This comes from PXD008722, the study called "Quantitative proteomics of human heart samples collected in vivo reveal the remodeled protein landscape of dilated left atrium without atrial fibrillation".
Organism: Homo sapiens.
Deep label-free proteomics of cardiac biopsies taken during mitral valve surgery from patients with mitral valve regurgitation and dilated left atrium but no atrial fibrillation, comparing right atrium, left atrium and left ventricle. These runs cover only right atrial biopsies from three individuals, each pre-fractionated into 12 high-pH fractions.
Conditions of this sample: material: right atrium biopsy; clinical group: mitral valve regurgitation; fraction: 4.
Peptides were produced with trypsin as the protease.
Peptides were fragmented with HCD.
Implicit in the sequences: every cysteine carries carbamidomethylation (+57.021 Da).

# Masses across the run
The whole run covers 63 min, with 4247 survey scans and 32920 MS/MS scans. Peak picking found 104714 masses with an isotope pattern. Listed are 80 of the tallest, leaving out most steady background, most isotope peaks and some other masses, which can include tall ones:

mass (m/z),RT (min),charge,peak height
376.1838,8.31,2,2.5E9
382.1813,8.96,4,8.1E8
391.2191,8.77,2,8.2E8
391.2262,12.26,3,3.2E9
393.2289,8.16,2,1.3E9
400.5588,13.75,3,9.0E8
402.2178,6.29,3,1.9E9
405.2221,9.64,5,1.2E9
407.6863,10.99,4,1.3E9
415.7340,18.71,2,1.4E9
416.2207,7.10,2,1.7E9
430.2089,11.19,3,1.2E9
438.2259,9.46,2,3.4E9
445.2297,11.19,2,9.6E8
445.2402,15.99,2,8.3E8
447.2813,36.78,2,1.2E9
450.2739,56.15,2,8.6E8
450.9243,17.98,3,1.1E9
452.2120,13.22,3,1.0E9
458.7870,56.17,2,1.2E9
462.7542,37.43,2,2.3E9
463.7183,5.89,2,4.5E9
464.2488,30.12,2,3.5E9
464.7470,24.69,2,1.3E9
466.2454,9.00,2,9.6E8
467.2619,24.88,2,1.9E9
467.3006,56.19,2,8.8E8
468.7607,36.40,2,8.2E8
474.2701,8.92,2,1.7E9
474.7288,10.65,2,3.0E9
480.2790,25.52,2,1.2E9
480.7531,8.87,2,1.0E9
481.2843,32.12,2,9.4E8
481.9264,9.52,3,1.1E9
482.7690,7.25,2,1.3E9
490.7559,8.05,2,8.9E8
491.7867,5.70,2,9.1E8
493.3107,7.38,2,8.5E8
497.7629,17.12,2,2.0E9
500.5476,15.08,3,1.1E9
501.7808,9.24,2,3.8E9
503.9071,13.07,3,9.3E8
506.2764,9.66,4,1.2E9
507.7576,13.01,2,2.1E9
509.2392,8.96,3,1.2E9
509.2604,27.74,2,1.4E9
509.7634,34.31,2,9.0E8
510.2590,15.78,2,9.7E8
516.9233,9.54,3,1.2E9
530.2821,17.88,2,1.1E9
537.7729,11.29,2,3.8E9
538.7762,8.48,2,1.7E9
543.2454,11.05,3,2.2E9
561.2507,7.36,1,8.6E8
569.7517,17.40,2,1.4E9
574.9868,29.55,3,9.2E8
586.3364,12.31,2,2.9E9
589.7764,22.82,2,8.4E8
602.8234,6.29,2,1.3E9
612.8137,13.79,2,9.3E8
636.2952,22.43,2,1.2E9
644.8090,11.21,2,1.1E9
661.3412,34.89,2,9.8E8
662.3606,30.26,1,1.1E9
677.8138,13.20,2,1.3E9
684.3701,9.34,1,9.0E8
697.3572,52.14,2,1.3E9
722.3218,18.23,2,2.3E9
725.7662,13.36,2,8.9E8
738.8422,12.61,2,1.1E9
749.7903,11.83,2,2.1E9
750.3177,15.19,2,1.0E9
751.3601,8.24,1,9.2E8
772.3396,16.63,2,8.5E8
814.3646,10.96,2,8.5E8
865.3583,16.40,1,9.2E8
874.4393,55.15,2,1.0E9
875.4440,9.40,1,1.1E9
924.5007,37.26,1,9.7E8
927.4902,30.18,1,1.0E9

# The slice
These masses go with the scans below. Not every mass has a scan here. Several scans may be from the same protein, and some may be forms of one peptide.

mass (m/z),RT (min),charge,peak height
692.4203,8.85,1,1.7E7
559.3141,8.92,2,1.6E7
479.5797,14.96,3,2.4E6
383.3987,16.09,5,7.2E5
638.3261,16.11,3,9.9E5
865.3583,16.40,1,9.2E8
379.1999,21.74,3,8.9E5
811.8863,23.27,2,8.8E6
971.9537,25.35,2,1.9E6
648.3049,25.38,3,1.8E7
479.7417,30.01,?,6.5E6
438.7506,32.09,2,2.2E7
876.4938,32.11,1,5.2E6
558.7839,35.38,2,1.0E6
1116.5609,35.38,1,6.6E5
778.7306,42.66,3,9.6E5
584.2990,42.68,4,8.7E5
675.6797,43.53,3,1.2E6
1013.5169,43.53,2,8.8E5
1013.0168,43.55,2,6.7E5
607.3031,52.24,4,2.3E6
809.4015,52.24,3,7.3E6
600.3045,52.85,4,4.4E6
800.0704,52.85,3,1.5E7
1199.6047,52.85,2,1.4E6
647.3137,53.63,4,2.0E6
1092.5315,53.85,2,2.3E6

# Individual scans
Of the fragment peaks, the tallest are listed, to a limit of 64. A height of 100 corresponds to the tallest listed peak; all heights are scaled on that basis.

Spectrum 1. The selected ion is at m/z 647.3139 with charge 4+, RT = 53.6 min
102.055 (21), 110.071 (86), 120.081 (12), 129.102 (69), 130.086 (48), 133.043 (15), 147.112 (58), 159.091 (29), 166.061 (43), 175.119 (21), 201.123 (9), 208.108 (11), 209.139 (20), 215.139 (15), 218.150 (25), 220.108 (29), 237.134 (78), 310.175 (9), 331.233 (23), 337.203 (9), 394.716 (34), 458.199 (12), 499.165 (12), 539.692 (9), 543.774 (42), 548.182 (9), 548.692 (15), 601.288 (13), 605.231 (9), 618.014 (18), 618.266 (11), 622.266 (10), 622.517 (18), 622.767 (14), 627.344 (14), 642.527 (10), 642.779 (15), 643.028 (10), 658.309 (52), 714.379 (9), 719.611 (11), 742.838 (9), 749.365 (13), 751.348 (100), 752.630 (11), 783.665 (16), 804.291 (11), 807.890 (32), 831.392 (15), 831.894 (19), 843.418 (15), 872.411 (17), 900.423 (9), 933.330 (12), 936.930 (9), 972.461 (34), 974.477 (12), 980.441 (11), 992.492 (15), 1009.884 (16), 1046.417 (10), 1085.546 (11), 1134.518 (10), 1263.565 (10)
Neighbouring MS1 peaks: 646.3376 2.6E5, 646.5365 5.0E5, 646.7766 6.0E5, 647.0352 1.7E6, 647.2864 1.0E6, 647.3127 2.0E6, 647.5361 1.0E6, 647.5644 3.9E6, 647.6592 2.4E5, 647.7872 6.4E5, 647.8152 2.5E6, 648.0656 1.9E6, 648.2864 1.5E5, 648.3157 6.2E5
Proposed peptide: KALDQASEEIWNDFREAAEAHR
Confidence: 0.90
Runners-up: none
Protein: Methionine aminopeptidase 2 (METAP2, P50579)
What each peak is: y12^2 = 751.348, immonium H = 110.071, y11^2 = 658.309, y9^2 = 543.774, b9 = 972.461, y13^2 = 807.890, immonium W = 159.091, immonium E = 102.055, y1 = 175.119, y14^2 = 872.411, b8 = 843.418, b6 = 627.344, y10^2 = 601.288, immonium F = 120.081, b10 = 1085.546, y16^2 = 980.441, y15^2 = 936.930, y12-NH3^2 = 742.838, b7 = 714.379

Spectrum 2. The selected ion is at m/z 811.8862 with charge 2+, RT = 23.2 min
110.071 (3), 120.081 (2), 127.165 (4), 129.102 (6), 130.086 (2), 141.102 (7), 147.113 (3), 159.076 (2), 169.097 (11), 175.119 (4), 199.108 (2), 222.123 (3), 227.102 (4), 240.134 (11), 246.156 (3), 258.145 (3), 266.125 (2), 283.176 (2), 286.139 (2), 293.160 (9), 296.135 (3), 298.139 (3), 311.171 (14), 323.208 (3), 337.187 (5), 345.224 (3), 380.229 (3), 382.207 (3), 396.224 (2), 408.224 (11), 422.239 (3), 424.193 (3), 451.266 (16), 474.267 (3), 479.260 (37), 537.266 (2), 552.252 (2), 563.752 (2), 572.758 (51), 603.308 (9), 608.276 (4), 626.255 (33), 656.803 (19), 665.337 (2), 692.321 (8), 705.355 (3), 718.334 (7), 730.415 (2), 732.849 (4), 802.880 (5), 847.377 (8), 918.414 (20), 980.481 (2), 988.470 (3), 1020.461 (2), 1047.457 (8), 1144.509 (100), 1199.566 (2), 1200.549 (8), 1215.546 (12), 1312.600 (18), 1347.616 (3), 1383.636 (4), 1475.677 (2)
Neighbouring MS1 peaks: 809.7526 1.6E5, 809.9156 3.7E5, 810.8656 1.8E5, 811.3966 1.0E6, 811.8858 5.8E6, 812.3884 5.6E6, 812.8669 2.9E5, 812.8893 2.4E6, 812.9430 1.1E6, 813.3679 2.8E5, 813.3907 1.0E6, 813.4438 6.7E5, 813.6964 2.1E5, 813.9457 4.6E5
Proposed peptide: (-17.03)-QKAPAPEAEDEEVAR
Confidence: 0.99
Runners-up: none
Protein: Retinol dehydrogenase 13 (RDH13, Q8NBN7)
What each peak is: y10 = 1144.509, y10^2 = 572.758, b5 = 479.260, y8 = 918.414, y12^2 = 656.803, y12 = 1312.600, a5 = 451.266, b3 = 311.171, y11 = 1215.546, int AP = 169.097, b2 = 240.134, b4 = 408.224, y5 = 603.308, b3-H2O = 293.160, y7 = 847.377, y13^2 = 692.321, y9 = 1047.457, int AP-CO = 141.102, y6 = 718.334, int APAP = 337.187, precursor-H2O^2 = 802.880, int PE = 227.102, y11^2 = 608.276, y1 = 175.119, y13 = 1383.636, b2-H2O = 222.123, b7 = 705.355, y3 = 345.224, y4 = 474.267, a4 = 380.229, y2 = 246.156, y7^2 = 424.193, int APE = 298.139, y10-H2O^2 = 563.752, a3 = 283.176, int PE-CO = 199.108, b10 = 1020.461

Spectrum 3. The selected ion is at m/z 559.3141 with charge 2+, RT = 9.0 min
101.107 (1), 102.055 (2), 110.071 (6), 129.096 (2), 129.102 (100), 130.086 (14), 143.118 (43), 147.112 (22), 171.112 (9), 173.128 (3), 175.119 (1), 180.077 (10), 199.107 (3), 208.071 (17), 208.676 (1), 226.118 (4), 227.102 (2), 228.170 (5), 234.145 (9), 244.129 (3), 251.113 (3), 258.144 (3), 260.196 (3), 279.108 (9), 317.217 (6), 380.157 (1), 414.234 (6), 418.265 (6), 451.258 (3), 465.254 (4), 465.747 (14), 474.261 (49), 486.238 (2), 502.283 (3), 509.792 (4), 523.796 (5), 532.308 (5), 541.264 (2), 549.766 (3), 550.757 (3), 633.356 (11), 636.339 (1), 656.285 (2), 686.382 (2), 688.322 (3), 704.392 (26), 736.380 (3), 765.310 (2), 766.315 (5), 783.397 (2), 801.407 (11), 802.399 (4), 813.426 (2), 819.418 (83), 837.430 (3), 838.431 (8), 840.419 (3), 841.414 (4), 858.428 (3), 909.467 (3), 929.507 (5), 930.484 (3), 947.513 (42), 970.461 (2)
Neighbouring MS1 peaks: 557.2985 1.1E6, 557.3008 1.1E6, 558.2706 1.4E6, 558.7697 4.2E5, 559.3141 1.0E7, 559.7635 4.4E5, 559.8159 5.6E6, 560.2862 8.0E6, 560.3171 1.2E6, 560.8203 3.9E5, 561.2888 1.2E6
Proposed peptide: AVKDATNTGIK
Confidence: 0.99
Runners-up: none
Protein: Methionine aminopeptidase 2 (METAP2, P50579)
What each peak is: y1-H2O = 129.102, y8 = 819.418, y9^2 = 474.261, a2 = 143.118, y9 = 947.513, y7 = 704.392, y1 = 147.112, y9-NH3^2 = 465.747, y1-NH3 = 130.086, y6 = 633.356, b8 = 801.407, b2 = 171.112, y3 = 317.217, y4 = 418.265, b4 = 414.234, y5 = 532.308, int VK = 228.170, y9-H2O = 929.507, y10^2 = 523.796, y9-H2O^2 = 465.254, y8-NH3 = 802.399, y2 = 260.196, y5-NH3^2 = 258.144, b9 = 858.428, y9-NH3 = 930.484, b9-H2O = 840.419, int KD = 244.129, y7-H2O = 686.382, b8-H2O = 783.397, immonium K = 101.107

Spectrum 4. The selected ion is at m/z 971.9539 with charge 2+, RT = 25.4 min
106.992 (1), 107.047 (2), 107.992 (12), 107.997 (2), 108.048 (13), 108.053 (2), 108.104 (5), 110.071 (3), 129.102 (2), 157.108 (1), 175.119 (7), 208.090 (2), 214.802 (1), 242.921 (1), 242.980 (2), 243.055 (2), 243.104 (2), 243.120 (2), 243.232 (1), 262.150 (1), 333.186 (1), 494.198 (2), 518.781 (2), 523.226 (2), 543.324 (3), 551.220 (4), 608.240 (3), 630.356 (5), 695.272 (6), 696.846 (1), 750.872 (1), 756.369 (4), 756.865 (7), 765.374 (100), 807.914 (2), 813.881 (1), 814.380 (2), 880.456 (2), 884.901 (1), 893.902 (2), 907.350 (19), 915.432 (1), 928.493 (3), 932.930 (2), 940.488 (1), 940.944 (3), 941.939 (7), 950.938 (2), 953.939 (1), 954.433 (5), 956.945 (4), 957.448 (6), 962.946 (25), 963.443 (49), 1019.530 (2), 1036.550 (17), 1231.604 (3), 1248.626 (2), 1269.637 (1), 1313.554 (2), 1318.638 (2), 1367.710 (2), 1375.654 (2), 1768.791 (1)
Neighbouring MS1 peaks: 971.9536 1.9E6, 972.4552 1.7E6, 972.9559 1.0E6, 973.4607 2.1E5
Proposed peptide: (+42.01)-AAGGDHGSPDSYRSPLASR
Confidence: 0.99
Runners-up: none
Protein: Adenylosuccinate lyase (ADSL, P30566)
What each peak is: y14^2 = 765.374, precursor-NH3^2 = 963.443, precursor-H2O^2 = 962.946, b10 = 907.350, y9 = 1036.550, y14-NH3^2 = 756.865, y1 = 175.119, b8 = 695.272, y6 = 630.356, y14-H2O^2 = 756.369, b6 = 551.220, y11-NH3 = 1231.604, y5 = 543.324, immonium H = 110.071, b7 = 608.240, y13-NH3 = 1375.654, b13 = 1313.554, y15-NH3^2 = 814.380, y9-NH3 = 1019.530, y9^2 = 518.781, a6 = 523.226, y11 = 1248.626, y12-NH3 = 1318.638, b18 = 1768.791, b18^2 = 884.901, y3 = 333.186, y2 = 262.150, y1-H2O = 157.108, y15-H2O^2 = 813.881, y18^2 = 915.432, y13^2 = 696.846

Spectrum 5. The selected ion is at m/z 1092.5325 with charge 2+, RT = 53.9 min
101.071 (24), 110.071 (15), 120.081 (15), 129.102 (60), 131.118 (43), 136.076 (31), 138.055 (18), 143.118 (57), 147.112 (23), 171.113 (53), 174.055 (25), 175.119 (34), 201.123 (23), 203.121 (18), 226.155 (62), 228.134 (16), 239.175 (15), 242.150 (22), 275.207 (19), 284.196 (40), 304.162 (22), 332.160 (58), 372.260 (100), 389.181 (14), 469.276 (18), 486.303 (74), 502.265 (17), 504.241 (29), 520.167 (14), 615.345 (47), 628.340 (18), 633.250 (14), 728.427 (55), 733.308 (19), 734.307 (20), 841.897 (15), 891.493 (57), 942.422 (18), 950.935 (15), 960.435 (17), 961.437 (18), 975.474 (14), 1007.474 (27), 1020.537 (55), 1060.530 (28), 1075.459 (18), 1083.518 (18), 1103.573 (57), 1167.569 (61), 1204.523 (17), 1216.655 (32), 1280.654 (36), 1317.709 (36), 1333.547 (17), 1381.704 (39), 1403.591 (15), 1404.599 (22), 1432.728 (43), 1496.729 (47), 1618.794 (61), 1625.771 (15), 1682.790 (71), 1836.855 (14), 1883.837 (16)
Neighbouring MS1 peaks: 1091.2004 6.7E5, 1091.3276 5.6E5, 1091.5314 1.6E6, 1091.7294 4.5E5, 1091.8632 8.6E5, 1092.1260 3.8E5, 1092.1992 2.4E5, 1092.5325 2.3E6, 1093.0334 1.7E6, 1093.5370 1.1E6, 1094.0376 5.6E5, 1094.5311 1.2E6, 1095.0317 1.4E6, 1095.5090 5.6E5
Proposed peptide: GIIW(+31.99)GEDTLM(+15.99)EYLENPKK
Confidence: 0.90
Runners-up: none
Protein: Cytochrome c (CYCS, P99999)
What each peak is: y3 = 372.260, y4 = 486.303, y14 = 1682.790, int PK = 226.155, y9 = 1167.569, y14-CH4SO = 1618.794, y1-H2O = 129.102, int IW(+31.99) = 332.160, y9-CH4SO = 1103.573, y7 = 891.493, a2 = 143.118, y8 = 1020.537, y6 = 728.427, b2 = 171.113, y12 = 1496.729, y5 = 615.345, y12-CH4SO = 1432.728, b3 = 284.196, y11 = 1381.704, y11-CH4SO = 1317.709, y10 = 1280.654, y10-CH4SO = 1216.655, immonium Y = 136.076, precursor-CH4SO^2 = 1060.530, y16^2 = 1007.474, y1 = 147.112, y2 = 275.207, precursor-H2O^2 = 1083.518, y15-NH3^2 = 942.422, y4-NH3 = 469.276, b4 = 502.265, y15-NH3 = 1883.837, y15^2 = 950.935, y14^2 = 841.897, y13 = 1625.771, int IW(+31.99)G = 389.181, int W(+31.99)GED = 520.167, y15-CH4SO = 1836.855, y16-CH4SO^2 = 975.474

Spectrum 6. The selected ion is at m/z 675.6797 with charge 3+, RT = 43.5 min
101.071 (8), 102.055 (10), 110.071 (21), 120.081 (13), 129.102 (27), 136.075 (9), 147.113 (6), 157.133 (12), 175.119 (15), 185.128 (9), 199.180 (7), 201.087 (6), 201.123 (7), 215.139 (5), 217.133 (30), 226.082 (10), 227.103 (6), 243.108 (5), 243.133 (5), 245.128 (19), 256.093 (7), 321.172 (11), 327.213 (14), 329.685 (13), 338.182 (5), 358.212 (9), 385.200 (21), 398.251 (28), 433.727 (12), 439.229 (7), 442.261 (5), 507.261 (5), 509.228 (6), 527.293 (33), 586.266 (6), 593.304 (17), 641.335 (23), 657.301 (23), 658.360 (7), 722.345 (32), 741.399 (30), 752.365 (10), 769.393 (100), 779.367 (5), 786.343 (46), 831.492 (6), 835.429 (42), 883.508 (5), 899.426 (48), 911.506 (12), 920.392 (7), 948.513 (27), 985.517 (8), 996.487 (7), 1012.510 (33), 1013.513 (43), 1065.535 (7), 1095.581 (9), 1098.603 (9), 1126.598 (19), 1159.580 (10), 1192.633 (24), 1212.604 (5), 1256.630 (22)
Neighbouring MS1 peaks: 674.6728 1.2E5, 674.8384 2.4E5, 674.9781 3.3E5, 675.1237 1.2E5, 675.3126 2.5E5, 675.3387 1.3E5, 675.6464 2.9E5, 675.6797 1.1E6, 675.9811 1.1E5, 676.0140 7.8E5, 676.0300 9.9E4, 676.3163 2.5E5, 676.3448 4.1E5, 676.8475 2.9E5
Proposed peptide: RAVAENQPFLIEAM(+15.99)TYR
Confidence: 0.99
Runners-up: none
Protein: 2-oxoisovalerate dehydrogenase subunit alpha, mitochondrial (BCKDHA, P12694)
What each peak is: b7 = 769.393, y7 = 899.426, y6 = 786.343, b9 = 1013.513, y7-CH4SO = 835.429, y8 = 1012.510, b5 = 527.293, y6-CH4SO = 722.345, int PF-CO = 217.133, a7 = 741.399, b4 = 398.251, y8-CH4SO = 948.513, y10-CH4SO = 1192.633, y5 = 657.301, b6 = 641.335, y10 = 1256.630, b7^2 = 385.200, b10 = 1126.598, int PF = 245.128, y5-CH4SO = 593.304, y1 = 175.119, b3 = 327.213, immonium F = 120.081, b8^2 = 433.727, b6^2 = 321.172, b7-NH3 = 752.365, y9 = 1159.580, immonium E = 102.055, y9-CH4SO = 1095.581, a10 = 1098.603, int PFL = 358.212, immonium Y = 136.075, a9 = 985.517, immonium Q = 101.071, b9-NH3 = 996.487, y3 = 439.229, y4 = 586.266, int AE = 201.087, int IE-CO = 215.139, int NQ = 243.108, y2 = 338.182, int IE = 243.133, b9^2 = 507.261

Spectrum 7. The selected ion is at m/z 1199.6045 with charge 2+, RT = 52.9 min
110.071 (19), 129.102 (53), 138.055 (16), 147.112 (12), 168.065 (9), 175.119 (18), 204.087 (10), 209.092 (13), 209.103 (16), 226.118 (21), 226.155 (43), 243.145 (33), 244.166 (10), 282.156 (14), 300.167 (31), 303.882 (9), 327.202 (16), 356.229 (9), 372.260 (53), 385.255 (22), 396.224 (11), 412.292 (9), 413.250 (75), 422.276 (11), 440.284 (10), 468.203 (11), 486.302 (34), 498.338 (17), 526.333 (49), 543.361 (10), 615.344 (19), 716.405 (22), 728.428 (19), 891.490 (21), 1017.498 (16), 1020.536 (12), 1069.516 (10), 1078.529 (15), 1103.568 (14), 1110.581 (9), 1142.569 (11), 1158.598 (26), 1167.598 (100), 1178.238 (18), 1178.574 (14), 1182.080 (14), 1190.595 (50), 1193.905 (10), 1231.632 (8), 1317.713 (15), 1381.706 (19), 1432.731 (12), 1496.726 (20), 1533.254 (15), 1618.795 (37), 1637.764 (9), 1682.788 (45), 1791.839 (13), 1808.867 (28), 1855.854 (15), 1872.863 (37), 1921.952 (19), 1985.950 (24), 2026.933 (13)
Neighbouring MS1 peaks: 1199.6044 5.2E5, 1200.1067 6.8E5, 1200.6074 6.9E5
Relative to scan 5, the neutral mass is about 214.14 Da heavier. The peaks in common include scan 5's y4, y5, y6, y7, y8, y11, y12 and y14. Shifted by that mass: scan 5's b4 to 716.405 (b6 here).
Proposed peptide: NKGIIW(+3.99)GEDTLM(+15.99)EYLENPKK
Confidence: 0.90
Runners-up: none
Protein: Cytochrome c (CYCS, P99999)
What each peak is: precursor-CH4SO^2 = 1167.598, b4 = 413.250, y1-H2O = 129.102, y3 = 372.260, precursor-H2O^2 = 1190.595, b5 = 526.333, y14 = 1682.788, int PK = 226.155, y15 = 1872.863, y14-CH4SO = 1618.795, y4 = 486.302, b2 = 243.145, b3 = 300.167, y15-CH4SO = 1808.867, y16 = 1985.950, a4 = 385.255, b6 = 716.405, y7 = 891.490, b2-NH3 = 226.118, y12 = 1496.726, y6 = 728.428, y5 = 615.344, y11 = 1381.706, y16-CH4SO = 1921.952, a5 = 498.338, b9 = 1017.498, y15-NH3 = 1855.854, y18^2 = 1078.529, y9-CH4SO = 1103.568, b3-H2O = 282.156, b17 = 2026.933, y8 = 1020.536, y1 = 147.112, y12-CH4SO = 1432.731, b4-NH3 = 396.224, y19^2 = 1142.569, y18-H2O^2 = 1069.516, y19-CH4SO^2 = 1110.581, int KGII = 412.292, b11 = 1231.632

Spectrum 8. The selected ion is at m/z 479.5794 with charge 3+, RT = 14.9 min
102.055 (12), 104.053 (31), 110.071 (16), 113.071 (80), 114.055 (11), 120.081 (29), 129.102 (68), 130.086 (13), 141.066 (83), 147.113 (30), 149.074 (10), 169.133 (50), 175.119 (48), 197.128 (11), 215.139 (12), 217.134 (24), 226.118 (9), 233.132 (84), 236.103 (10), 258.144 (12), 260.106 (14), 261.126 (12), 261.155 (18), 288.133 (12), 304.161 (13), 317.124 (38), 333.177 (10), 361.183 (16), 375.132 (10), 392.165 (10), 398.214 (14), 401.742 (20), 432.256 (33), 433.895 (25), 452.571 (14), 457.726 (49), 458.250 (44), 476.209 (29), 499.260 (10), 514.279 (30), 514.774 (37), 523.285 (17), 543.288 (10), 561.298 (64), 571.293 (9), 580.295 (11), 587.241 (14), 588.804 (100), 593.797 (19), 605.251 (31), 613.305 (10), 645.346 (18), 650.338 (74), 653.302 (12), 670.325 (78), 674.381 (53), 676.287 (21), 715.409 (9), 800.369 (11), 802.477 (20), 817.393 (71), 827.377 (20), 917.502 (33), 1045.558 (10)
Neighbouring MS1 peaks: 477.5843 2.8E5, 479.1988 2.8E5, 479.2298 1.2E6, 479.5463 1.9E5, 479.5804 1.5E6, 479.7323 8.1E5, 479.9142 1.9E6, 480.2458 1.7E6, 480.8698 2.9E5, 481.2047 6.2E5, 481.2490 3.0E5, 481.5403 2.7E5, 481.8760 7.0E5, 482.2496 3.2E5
Proposed peptide: M(+15.99)IMQDKLEKER
Confidence: 0.99
Runners-up: none
Protein: Heat shock 70 kDa protein 4 (HSPA4, P34932) (or a close relative)
What each peak is: y9^2 = 588.804, a2 = 233.132, y4 = 561.298, y5 = 674.381, y1 = 175.119, y8-NH3^2 = 514.774, y7 = 917.502, y3 = 432.256, immonium M = 104.053, y8-H2O^2 = 514.279, y6^2 = 401.742, y6 = 802.477, y10^2 = 645.346, y8^2 = 523.285, y2 = 304.161, b2 = 261.126, immonium E = 102.055, y9-NH3^2 = 580.295, b2-CH4SO = 197.128, y8 = 1045.558, y4-H2O = 543.288, b3 = 392.165, int MQD = 375.132

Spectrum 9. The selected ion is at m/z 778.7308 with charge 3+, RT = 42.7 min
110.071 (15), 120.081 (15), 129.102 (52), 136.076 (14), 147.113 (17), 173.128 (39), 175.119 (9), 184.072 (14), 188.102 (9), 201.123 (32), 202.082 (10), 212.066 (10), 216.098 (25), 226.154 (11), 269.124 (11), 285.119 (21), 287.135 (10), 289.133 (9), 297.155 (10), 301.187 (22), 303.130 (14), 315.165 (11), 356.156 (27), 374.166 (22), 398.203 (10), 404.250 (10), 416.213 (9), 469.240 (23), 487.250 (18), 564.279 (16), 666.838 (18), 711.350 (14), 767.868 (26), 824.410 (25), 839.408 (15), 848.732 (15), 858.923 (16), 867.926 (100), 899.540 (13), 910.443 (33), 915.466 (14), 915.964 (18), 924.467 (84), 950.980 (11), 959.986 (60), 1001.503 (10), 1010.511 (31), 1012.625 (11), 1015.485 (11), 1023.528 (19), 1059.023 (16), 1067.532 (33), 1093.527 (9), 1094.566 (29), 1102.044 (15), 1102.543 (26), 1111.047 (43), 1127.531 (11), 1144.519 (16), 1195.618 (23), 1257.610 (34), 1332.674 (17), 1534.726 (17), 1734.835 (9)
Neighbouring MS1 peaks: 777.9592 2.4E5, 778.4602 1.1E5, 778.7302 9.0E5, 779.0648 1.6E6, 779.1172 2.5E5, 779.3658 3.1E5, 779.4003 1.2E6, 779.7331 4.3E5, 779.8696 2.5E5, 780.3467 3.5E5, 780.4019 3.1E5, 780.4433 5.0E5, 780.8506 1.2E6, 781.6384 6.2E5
Proposed peptide: ISNTAISISDHTALAQFCKEK
Confidence: 0.99
Runners-up: none
Protein: Trifunctional purine biosynthetic protein adenosine-3 (GART, P22102)
What each peak is: y15^2 = 867.926, y16^2 = 924.467, y17^2 = 959.986, y1-H2O = 129.102, y20^2 = 1111.047, a2 = 173.128, y19^2 = 1067.532, y7 = 910.443, b2 = 201.123, y18^2 = 1010.511, y9 = 1094.566, y13^2 = 767.868, y20-NH3^2 = 1102.543, y14^2 = 824.410, int NT = 216.098, b5-H2O = 469.240, y10 = 1195.618, int SNTA = 374.166, int SNT-H2O = 285.119, y8 = 1023.528, b5 = 487.250, y16-H2O^2 isotope = 915.964, y11^2 = 666.838, y1 = 147.113, y11 = 1332.674, y13 = 1534.726, y15-H2O^2 = 858.923, y19-NH3^2 = 1059.023, y4 = 564.279, immonium H = 110.071, immonium F = 120.081, y20-H2O^2 = 1102.044, y6 = 839.408, y5 = 711.350, y16-H2O^2 = 915.466, int SN-H2O = 184.072, int SNT = 303.130, y17-H2O^2 = 950.980, b3 = 315.165, int NTA-H2O = 269.124, y18-H2O^2 = 1001.503, y3 = 404.250, int SN = 202.082, b4-H2O = 398.203, int NTA = 287.135, b3-H2O = 297.155, b4 = 416.213, int CK = 289.133, y15 = 1734.835, int NT-CO = 188.102

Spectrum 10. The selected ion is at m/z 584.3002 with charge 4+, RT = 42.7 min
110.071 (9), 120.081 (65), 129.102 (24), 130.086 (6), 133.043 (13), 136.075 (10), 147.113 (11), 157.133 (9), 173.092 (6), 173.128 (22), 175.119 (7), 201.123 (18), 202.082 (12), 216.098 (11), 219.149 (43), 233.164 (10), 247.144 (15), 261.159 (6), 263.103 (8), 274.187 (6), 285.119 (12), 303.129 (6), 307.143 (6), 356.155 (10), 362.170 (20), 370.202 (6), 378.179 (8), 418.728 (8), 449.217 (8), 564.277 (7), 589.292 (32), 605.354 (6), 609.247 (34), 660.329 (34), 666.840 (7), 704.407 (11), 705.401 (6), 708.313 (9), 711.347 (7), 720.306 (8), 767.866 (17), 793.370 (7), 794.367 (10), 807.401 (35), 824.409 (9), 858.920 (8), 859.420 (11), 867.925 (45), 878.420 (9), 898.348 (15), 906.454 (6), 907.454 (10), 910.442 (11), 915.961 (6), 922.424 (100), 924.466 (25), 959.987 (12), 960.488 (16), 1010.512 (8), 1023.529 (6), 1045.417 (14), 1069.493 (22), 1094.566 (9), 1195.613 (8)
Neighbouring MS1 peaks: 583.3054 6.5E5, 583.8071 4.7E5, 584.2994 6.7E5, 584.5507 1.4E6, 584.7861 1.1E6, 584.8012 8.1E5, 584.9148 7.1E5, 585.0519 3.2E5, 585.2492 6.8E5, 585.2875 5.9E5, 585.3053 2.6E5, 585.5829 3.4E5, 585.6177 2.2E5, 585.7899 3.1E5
Same neutral mass as scan 9, in a different charge state and at about the same time. The peaks in common include that scan's y10, y11^2, y13^2, y14^2, y15^2, y16^2, y17^2 and y18^2.
Proposed peptide: ISNTAISISDHTALAQFCKEK
Confidence: 0.99
Runners-up: none
Protein: Trifunctional purine biosynthetic protein adenosine-3 (GART, P22102)
What each peak is: immonium F = 120.081, y15^2 = 867.925, y16^2 = 924.466, y1-H2O = 129.102, a2 = 173.128, b2 = 201.123, y13^2 = 767.866, y17^2 isotope = 960.488, immonium C(cam) = 133.043, y17^2 = 959.987, int SNT-H2O = 285.119, y1 = 147.113, y7 = 910.442, y15-NH3^2 = 859.420, y14^2 = 824.409, immonium H = 110.071, y9 = 1094.566, y10 = 1195.613, y15-H2O^2 = 858.920, y18^2 = 1010.512, y5 = 711.347, y11^2 = 666.840, y4 = 564.277, y8 = 1023.529, int SNT = 303.129, y16-NH3^2 = 915.961, y1-NH3 = 130.086

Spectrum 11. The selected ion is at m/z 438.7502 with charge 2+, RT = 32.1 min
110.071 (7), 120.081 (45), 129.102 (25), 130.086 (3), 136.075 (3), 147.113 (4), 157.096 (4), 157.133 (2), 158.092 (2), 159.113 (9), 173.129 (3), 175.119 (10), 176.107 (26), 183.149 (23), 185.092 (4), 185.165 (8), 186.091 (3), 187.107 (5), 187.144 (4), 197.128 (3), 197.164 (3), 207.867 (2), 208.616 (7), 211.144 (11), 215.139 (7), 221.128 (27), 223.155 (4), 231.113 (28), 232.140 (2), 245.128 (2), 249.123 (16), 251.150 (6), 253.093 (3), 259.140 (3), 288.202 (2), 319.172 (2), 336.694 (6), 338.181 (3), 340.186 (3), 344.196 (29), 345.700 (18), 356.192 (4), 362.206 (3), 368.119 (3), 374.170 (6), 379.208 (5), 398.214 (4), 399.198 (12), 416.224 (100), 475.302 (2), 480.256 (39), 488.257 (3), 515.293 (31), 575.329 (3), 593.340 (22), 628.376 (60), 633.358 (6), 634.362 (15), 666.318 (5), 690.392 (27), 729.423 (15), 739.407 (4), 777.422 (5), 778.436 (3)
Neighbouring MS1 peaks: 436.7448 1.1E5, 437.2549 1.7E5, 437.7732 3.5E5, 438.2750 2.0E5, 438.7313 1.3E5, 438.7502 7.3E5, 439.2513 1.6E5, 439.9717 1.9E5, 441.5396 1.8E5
Proposed peptide: FTLVPSGR
Confidence: 0.99
Runners-up: none
Protein: Nectin-2 (NECTIN2, Q92692)
What each peak is: y4 = 416.224, y6 = 628.376, immonium F = 120.081, y5 = 515.293, b3-H2O = 344.196, b2-H2O = 231.113, a2 = 221.128, b2 = 249.123, y7 = 729.423, y4-NH3 = 399.198, y1 = 175.119, int TL = 215.139, y4^2 = 208.616, int PS = 185.092, y4-H2O = 398.214, int TL-CO = 187.144, int PS-CO = 157.096, b3 = 362.206, int VP = 197.128, y3 = 319.172, y1-NH3 = 158.092, y2 = 232.140
Probable co-eluting peptide: VSPLTFGR (2+, m/z 438.75): b2 = 187.107, y3 = 379.208, y4 = 480.256, y5 = 593.340, y6 = 690.392, y7 = 777.422

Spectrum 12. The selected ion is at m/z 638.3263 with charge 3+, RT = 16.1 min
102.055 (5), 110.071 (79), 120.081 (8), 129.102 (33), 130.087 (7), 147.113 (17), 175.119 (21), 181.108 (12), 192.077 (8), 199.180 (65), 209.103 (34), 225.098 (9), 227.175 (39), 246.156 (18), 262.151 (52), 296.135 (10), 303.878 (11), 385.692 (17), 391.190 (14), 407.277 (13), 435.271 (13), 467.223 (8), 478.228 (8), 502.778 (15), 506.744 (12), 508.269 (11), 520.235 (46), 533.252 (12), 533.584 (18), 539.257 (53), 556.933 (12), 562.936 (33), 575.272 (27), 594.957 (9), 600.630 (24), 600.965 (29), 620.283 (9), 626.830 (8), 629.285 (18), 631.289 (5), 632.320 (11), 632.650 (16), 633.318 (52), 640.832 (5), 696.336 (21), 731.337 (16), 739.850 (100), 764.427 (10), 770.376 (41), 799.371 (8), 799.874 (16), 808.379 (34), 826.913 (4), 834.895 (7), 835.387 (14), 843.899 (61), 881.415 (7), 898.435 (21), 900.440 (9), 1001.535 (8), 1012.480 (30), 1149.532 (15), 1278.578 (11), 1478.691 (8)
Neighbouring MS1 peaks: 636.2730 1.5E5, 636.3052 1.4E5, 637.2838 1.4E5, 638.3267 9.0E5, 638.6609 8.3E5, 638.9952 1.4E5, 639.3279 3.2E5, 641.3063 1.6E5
Proposed peptide: ILAHSIEHNQHIEESR
Confidence: 0.99
Runners-up: none
Protein: Protein Smaug homolog 1 (SAMD4A, Q9UPU9)
What each peak is: y12^2 = 739.850, immonium H = 110.071, a2 = 199.180, y14^2 = 843.899, y13^3 = 539.257, y2 = 262.151, y5 = 633.318, y4 = 520.235, y6 = 770.376, b2 = 227.175, y13^2 = 808.379, int AH = 209.103, y14^3 = 562.936, y8 = 1012.480, y15^3 isotope = 600.965, y9^2 = 575.272, y15^3 = 600.630, y7 = 898.435, y1 = 175.119, y11^2 = 696.336, y6^2 = 385.692, y13-NH3^2 = 799.874, y12-NH3^2 = 731.337, precursor-NH3^3 = 632.650, y9 = 1149.532, y3 = 391.190, y14-NH3^2 = 835.387, b4 = 435.271, a4 = 407.277, int AH-CO = 181.108, y8^2 = 506.744, precursor-H2O^3 = 632.320, y10 = 1278.578, b9^2 = 508.269, int AHS = 296.135, b7 = 764.427, y15^2 = 900.440, int HS = 225.098, int HSIE = 467.223, y12 = 1478.691, y13-H2O^2 = 799.371, y7-NH3 = 881.415, y14-H2O^2 = 834.895, immonium E = 102.055, b11^2 = 640.832

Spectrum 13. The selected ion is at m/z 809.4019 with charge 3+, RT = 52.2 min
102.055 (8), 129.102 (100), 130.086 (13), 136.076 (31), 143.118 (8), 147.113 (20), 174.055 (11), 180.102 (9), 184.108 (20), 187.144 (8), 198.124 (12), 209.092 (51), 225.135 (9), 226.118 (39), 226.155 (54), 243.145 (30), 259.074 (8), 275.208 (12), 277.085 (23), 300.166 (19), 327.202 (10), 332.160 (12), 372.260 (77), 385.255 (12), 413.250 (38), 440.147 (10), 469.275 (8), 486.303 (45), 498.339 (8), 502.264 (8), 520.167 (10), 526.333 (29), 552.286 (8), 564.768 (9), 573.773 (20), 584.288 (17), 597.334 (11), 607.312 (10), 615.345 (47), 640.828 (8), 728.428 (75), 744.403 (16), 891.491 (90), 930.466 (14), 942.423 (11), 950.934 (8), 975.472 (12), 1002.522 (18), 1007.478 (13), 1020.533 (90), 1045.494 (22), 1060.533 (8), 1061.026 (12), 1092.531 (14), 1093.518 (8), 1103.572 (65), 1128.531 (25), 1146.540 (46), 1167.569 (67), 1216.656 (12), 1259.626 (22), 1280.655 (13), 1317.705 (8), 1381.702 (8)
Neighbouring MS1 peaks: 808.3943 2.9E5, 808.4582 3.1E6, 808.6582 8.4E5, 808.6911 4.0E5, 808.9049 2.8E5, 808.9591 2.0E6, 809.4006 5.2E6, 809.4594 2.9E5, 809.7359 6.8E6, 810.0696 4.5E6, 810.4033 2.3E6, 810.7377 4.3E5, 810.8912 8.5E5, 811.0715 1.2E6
Compared with scan 5, this peptide measures about 242.13 Da heavier. The peaks in common include that scan's y6, y7, y8, y9, y10, y11, y15^2 and y16^2. Shifted by that mass: that scan's b2 to 413.250 (b4 here), b3 to 526.333 (b5 here), b4 to 744.403 (b6 here).
Proposed peptide: NKGIIW(+31.99)GEDTLM(+15.99)EYLENPKK
Confidence: 0.90
Runners-up: none
Protein: Cytochrome c (CYCS, P99999)
What each peak is: y1-H2O = 129.102, y8 = 1020.533, y7 = 891.491, y3 = 372.260, y6 = 728.428, y9 = 1167.569, y9-CH4SO = 1103.572, int PK = 226.155, y5 = 615.345, b10 = 1146.540, y4 = 486.303, b2-NH3 = 226.118, b4 = 413.250, immonium Y = 136.076, b2 = 243.145, b5 = 526.333, b10-H2O = 1128.531, int M(+15.99)E = 277.085, b11 = 1259.626, b9 = 1045.494, y1 = 147.113, b10^2 = 573.773, b3 = 300.166, y8-H2O = 1002.522, y9^2 = 584.288, b6 = 744.403, y18^2 = 1092.531, b8 = 930.466, y10 = 1280.655, y1-NH3 = 130.086, y16^2 = 1007.478, y10-CH4SO = 1216.656, b4-H2O^2 = 198.124, a4 = 385.255, y2 = 275.208, y18-CH4SO^2 isotope = 1061.026, y16-CH4SO^2 = 975.472, int IW(+31.99) = 332.160, y5-H2O = 597.334, y15-NH3^2 = 942.423, int W(+31.99)GED = 520.167, int M(+15.99)EY = 440.147, b10-H2O^2 = 564.768, b2-H2O = 225.135, y4-NH3 = 469.275, int M(+15.99)E-H2O = 259.074, y9-CH4SO^2 = 552.286, y15^2 = 950.934, y18-CH4SO^2 = 1060.533, int GIIW(+31.99) = 502.264, a5 = 498.339, y10^2 = 640.828, y11 = 1381.702, y11-CH4SO = 1317.705, immonium E = 102.055

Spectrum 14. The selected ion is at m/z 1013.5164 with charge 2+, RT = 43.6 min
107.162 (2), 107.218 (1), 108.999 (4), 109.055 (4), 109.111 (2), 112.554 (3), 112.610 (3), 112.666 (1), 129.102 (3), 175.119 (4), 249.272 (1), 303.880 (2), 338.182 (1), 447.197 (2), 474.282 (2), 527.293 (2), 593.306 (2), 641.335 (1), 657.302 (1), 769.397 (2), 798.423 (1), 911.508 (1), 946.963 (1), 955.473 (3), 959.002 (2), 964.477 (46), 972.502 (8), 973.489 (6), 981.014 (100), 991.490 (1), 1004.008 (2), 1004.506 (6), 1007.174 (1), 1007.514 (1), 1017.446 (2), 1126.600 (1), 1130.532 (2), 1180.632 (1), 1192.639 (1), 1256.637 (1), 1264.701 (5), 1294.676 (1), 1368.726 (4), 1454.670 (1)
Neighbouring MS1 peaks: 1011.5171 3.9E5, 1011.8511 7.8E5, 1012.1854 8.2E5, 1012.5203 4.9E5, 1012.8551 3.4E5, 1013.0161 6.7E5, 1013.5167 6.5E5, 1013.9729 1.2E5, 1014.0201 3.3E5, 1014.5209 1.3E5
Proposed peptide: RAVAENQPFLIEAM(+15.99)TYR at M+1
Confidence: 0.90
Runners-up: none
Protein: 2-oxoisovalerate dehydrogenase subunit alpha, mitochondrial (BCKDHA, P12694)
What each peak is: precursor-CH4SO^2 = 981.014, precursor-NH3^2 = 1004.506, y1 = 175.119, b12 = 1368.726, precursor-H2O^2 = 1004.008, b7 = 769.397, b5 = 527.293, y5-CH4SO = 593.306, y5 = 657.302, y2 = 338.182, y10-CH4SO = 1192.639, b10 = 1126.600, b6 = 641.335, y10 = 1256.637

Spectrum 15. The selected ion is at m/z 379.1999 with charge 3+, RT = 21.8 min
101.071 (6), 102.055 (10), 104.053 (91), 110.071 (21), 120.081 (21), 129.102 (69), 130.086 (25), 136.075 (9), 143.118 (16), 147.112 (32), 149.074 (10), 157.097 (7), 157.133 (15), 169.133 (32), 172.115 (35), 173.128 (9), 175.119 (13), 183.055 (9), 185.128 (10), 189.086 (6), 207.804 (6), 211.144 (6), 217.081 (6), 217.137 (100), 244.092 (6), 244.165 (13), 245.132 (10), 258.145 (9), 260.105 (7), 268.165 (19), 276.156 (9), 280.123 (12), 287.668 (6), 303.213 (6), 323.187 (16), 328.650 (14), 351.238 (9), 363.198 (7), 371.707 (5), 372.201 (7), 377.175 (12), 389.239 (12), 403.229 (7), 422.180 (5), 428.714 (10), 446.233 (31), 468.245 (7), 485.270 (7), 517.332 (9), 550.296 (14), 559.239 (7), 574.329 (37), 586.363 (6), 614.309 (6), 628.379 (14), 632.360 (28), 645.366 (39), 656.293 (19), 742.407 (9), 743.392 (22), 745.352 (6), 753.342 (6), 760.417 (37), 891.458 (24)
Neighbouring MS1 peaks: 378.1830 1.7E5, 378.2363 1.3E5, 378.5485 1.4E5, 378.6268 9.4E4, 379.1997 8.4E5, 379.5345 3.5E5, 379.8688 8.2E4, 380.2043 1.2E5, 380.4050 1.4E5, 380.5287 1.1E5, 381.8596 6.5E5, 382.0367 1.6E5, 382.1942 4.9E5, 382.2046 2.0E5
Proposed peptide: MIMQDKLEK
Confidence: 0.99
Runners-up: none
Protein: Heat shock 70 kDa protein 4 (HSPA4, P34932) (or a close relative)
What each peak is: a2 = 217.137, immonium M = 104.053, y1-H2O = 129.102, y6 = 760.417, y1 = 147.112, y7^2 = 446.233, y5 = 632.360, y1-NH3 = 130.086, y7 = 891.458, y6-NH3 = 743.392, y3 = 389.239, immonium E = 102.055, b2 = 245.132, y2 = 276.156, y2-H2O = 258.145, y4 = 517.332, y6-H2O = 742.407, int MQ = 260.105, int QDKL = 485.270, y6-NH3^2 = 372.201, immonium Q = 101.071, int QD = 244.092, y6-H2O^2 = 371.707

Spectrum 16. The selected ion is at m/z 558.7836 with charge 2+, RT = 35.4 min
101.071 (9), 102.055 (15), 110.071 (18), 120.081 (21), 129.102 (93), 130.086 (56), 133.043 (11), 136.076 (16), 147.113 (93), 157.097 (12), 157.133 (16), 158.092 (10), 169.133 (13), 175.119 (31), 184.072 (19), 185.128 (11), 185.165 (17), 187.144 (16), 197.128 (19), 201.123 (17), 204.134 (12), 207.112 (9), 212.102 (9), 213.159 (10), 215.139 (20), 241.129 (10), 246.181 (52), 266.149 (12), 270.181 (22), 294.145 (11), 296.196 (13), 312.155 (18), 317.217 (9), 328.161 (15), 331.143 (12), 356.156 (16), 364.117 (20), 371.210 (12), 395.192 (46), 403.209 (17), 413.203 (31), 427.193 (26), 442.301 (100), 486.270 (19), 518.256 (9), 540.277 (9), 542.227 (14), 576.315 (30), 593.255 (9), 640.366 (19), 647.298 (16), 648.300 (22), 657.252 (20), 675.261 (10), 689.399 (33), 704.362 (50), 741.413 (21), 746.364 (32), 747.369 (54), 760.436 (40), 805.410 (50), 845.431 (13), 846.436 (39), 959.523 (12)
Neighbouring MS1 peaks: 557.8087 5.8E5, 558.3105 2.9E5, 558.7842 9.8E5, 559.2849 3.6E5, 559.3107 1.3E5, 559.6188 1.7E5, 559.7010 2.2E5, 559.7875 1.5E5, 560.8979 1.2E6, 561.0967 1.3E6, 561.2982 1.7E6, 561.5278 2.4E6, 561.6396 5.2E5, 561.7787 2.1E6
Proposed peptide: (-17.03)-QSLTM(+15.99)DPVVK
Confidence: 0.99
Runners-up: none
Protein: Heat shock 70 kDa protein 4 (HSPA4, P34932)
What each peak is: y4 = 442.301, y1-H2O = 129.102, y1 = 147.113, y1-NH3 = 130.086, y2 = 246.181, y6 = 704.362, y7 = 805.410, b4-H2O = 395.192, b4 = 413.203, y7-CH4SO = 741.413, int TM(+15.99)D = 364.117, b6-H2O = 657.252, y6-CH4SO = 640.366, b3 = 312.155, y7^2 = 403.209, b5-H2O = 542.227, int PVV = 296.196, y7-CH4SO^2 = 371.210, b3-H2O = 294.145, b6 = 675.261, immonium Q = 101.071
Probable co-eluting peptide: GVIVVEVEDR (2+, m/z 557.81): b2 = 157.097, y1 = 175.119, b3 = 270.181, y4 = 518.256, y5 = 647.298, y6 = 746.364, y7 = 845.431

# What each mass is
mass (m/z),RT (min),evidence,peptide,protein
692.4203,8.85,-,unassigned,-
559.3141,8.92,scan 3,AVKDATNTGIK,METAP2
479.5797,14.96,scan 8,M(+15.99)IMQDKLEKER,HSPA4 (or a close relative)
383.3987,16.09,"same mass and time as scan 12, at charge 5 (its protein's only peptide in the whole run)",ILAHSIEHNQHIEESR,SAMD4A (rests on one peptide)
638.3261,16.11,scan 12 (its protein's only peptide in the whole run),ILAHSIEHNQHIEESR,SAMD4A (rests on one peptide)
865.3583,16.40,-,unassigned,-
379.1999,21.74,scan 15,MIMQDKLEK,HSPA4 (or a close relative)
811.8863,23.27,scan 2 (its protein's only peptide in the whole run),(-17.03)-QKAPAPEAEDEEVAR,RDH13 (rests on one peptide)
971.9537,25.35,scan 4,(+42.01)-AAGGDHGSPDSYRSPLASR,ADSL
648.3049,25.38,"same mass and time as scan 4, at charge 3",(+42.01)-AAGGDHGSPDSYRSPLASR,ADSL
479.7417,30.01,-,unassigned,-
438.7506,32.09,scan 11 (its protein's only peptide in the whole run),FTLVPSGR,NECTIN2 (rests on one peptide)
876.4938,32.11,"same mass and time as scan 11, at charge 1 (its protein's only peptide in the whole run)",FTLVPSGR,NECTIN2 (rests on one peptide)
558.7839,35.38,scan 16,(-17.03)-QSLTM(+15.99)DPVVK,HSPA4
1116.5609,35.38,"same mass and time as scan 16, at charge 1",(-17.03)-QSLTM(+15.99)DPVVK,HSPA4
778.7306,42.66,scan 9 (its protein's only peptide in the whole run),ISNTAISISDHTALAQFCKEK,GART (rests on one peptide)
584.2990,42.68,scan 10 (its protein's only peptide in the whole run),ISNTAISISDHTALAQFCKEK,GART (rests on one peptide)
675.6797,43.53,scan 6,RAVAENQPFLIEAM(+15.99)TYR,BCKDHA
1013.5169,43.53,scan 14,RAVAENQPFLIEAM(+15.99)TYR at M+1,BCKDHA
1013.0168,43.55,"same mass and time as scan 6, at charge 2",RAVAENQPFLIEAM(+15.99)TYR,BCKDHA
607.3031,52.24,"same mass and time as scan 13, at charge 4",NKGIIW(+31.99)GEDTLM(+15.99)EYLENPKK,CYCS
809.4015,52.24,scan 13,NKGIIW(+31.99)GEDTLM(+15.99)EYLENPKK,CYCS
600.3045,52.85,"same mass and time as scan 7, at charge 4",NKGIIW(+3.99)GEDTLM(+15.99)EYLENPKK,CYCS
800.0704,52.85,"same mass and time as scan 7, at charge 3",NKGIIW(+3.99)GEDTLM(+15.99)EYLENPKK,CYCS
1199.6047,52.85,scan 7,NKGIIW(+3.99)GEDTLM(+15.99)EYLENPKK,CYCS
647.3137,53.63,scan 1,KALDQASEEIWNDFREAAEAHR,METAP2
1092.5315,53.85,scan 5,GIIW(+31.99)GEDTLM(+15.99)EYLENPKK,CYCS

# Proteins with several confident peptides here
- Scans 1 and 3: 2 peptides of Methionine aminopeptidase 2 (METAP2, P50579). These scans cover residues 156-177 and 279-289 of its 478 residues.
- Scans 5, 7 and 13: 2 peptides of Cytochrome c (CYCS, P99999). These scans cover residues 55-74 of its 105 residues.
- Scans 8, 15 and 16: 3 peptides of Heat shock 70 kDa protein 4 (HSPA4, P34932). These scans cover residues 604-614 and 755-764 of its 840 residues. 2 of the peptides could also come from a close relative.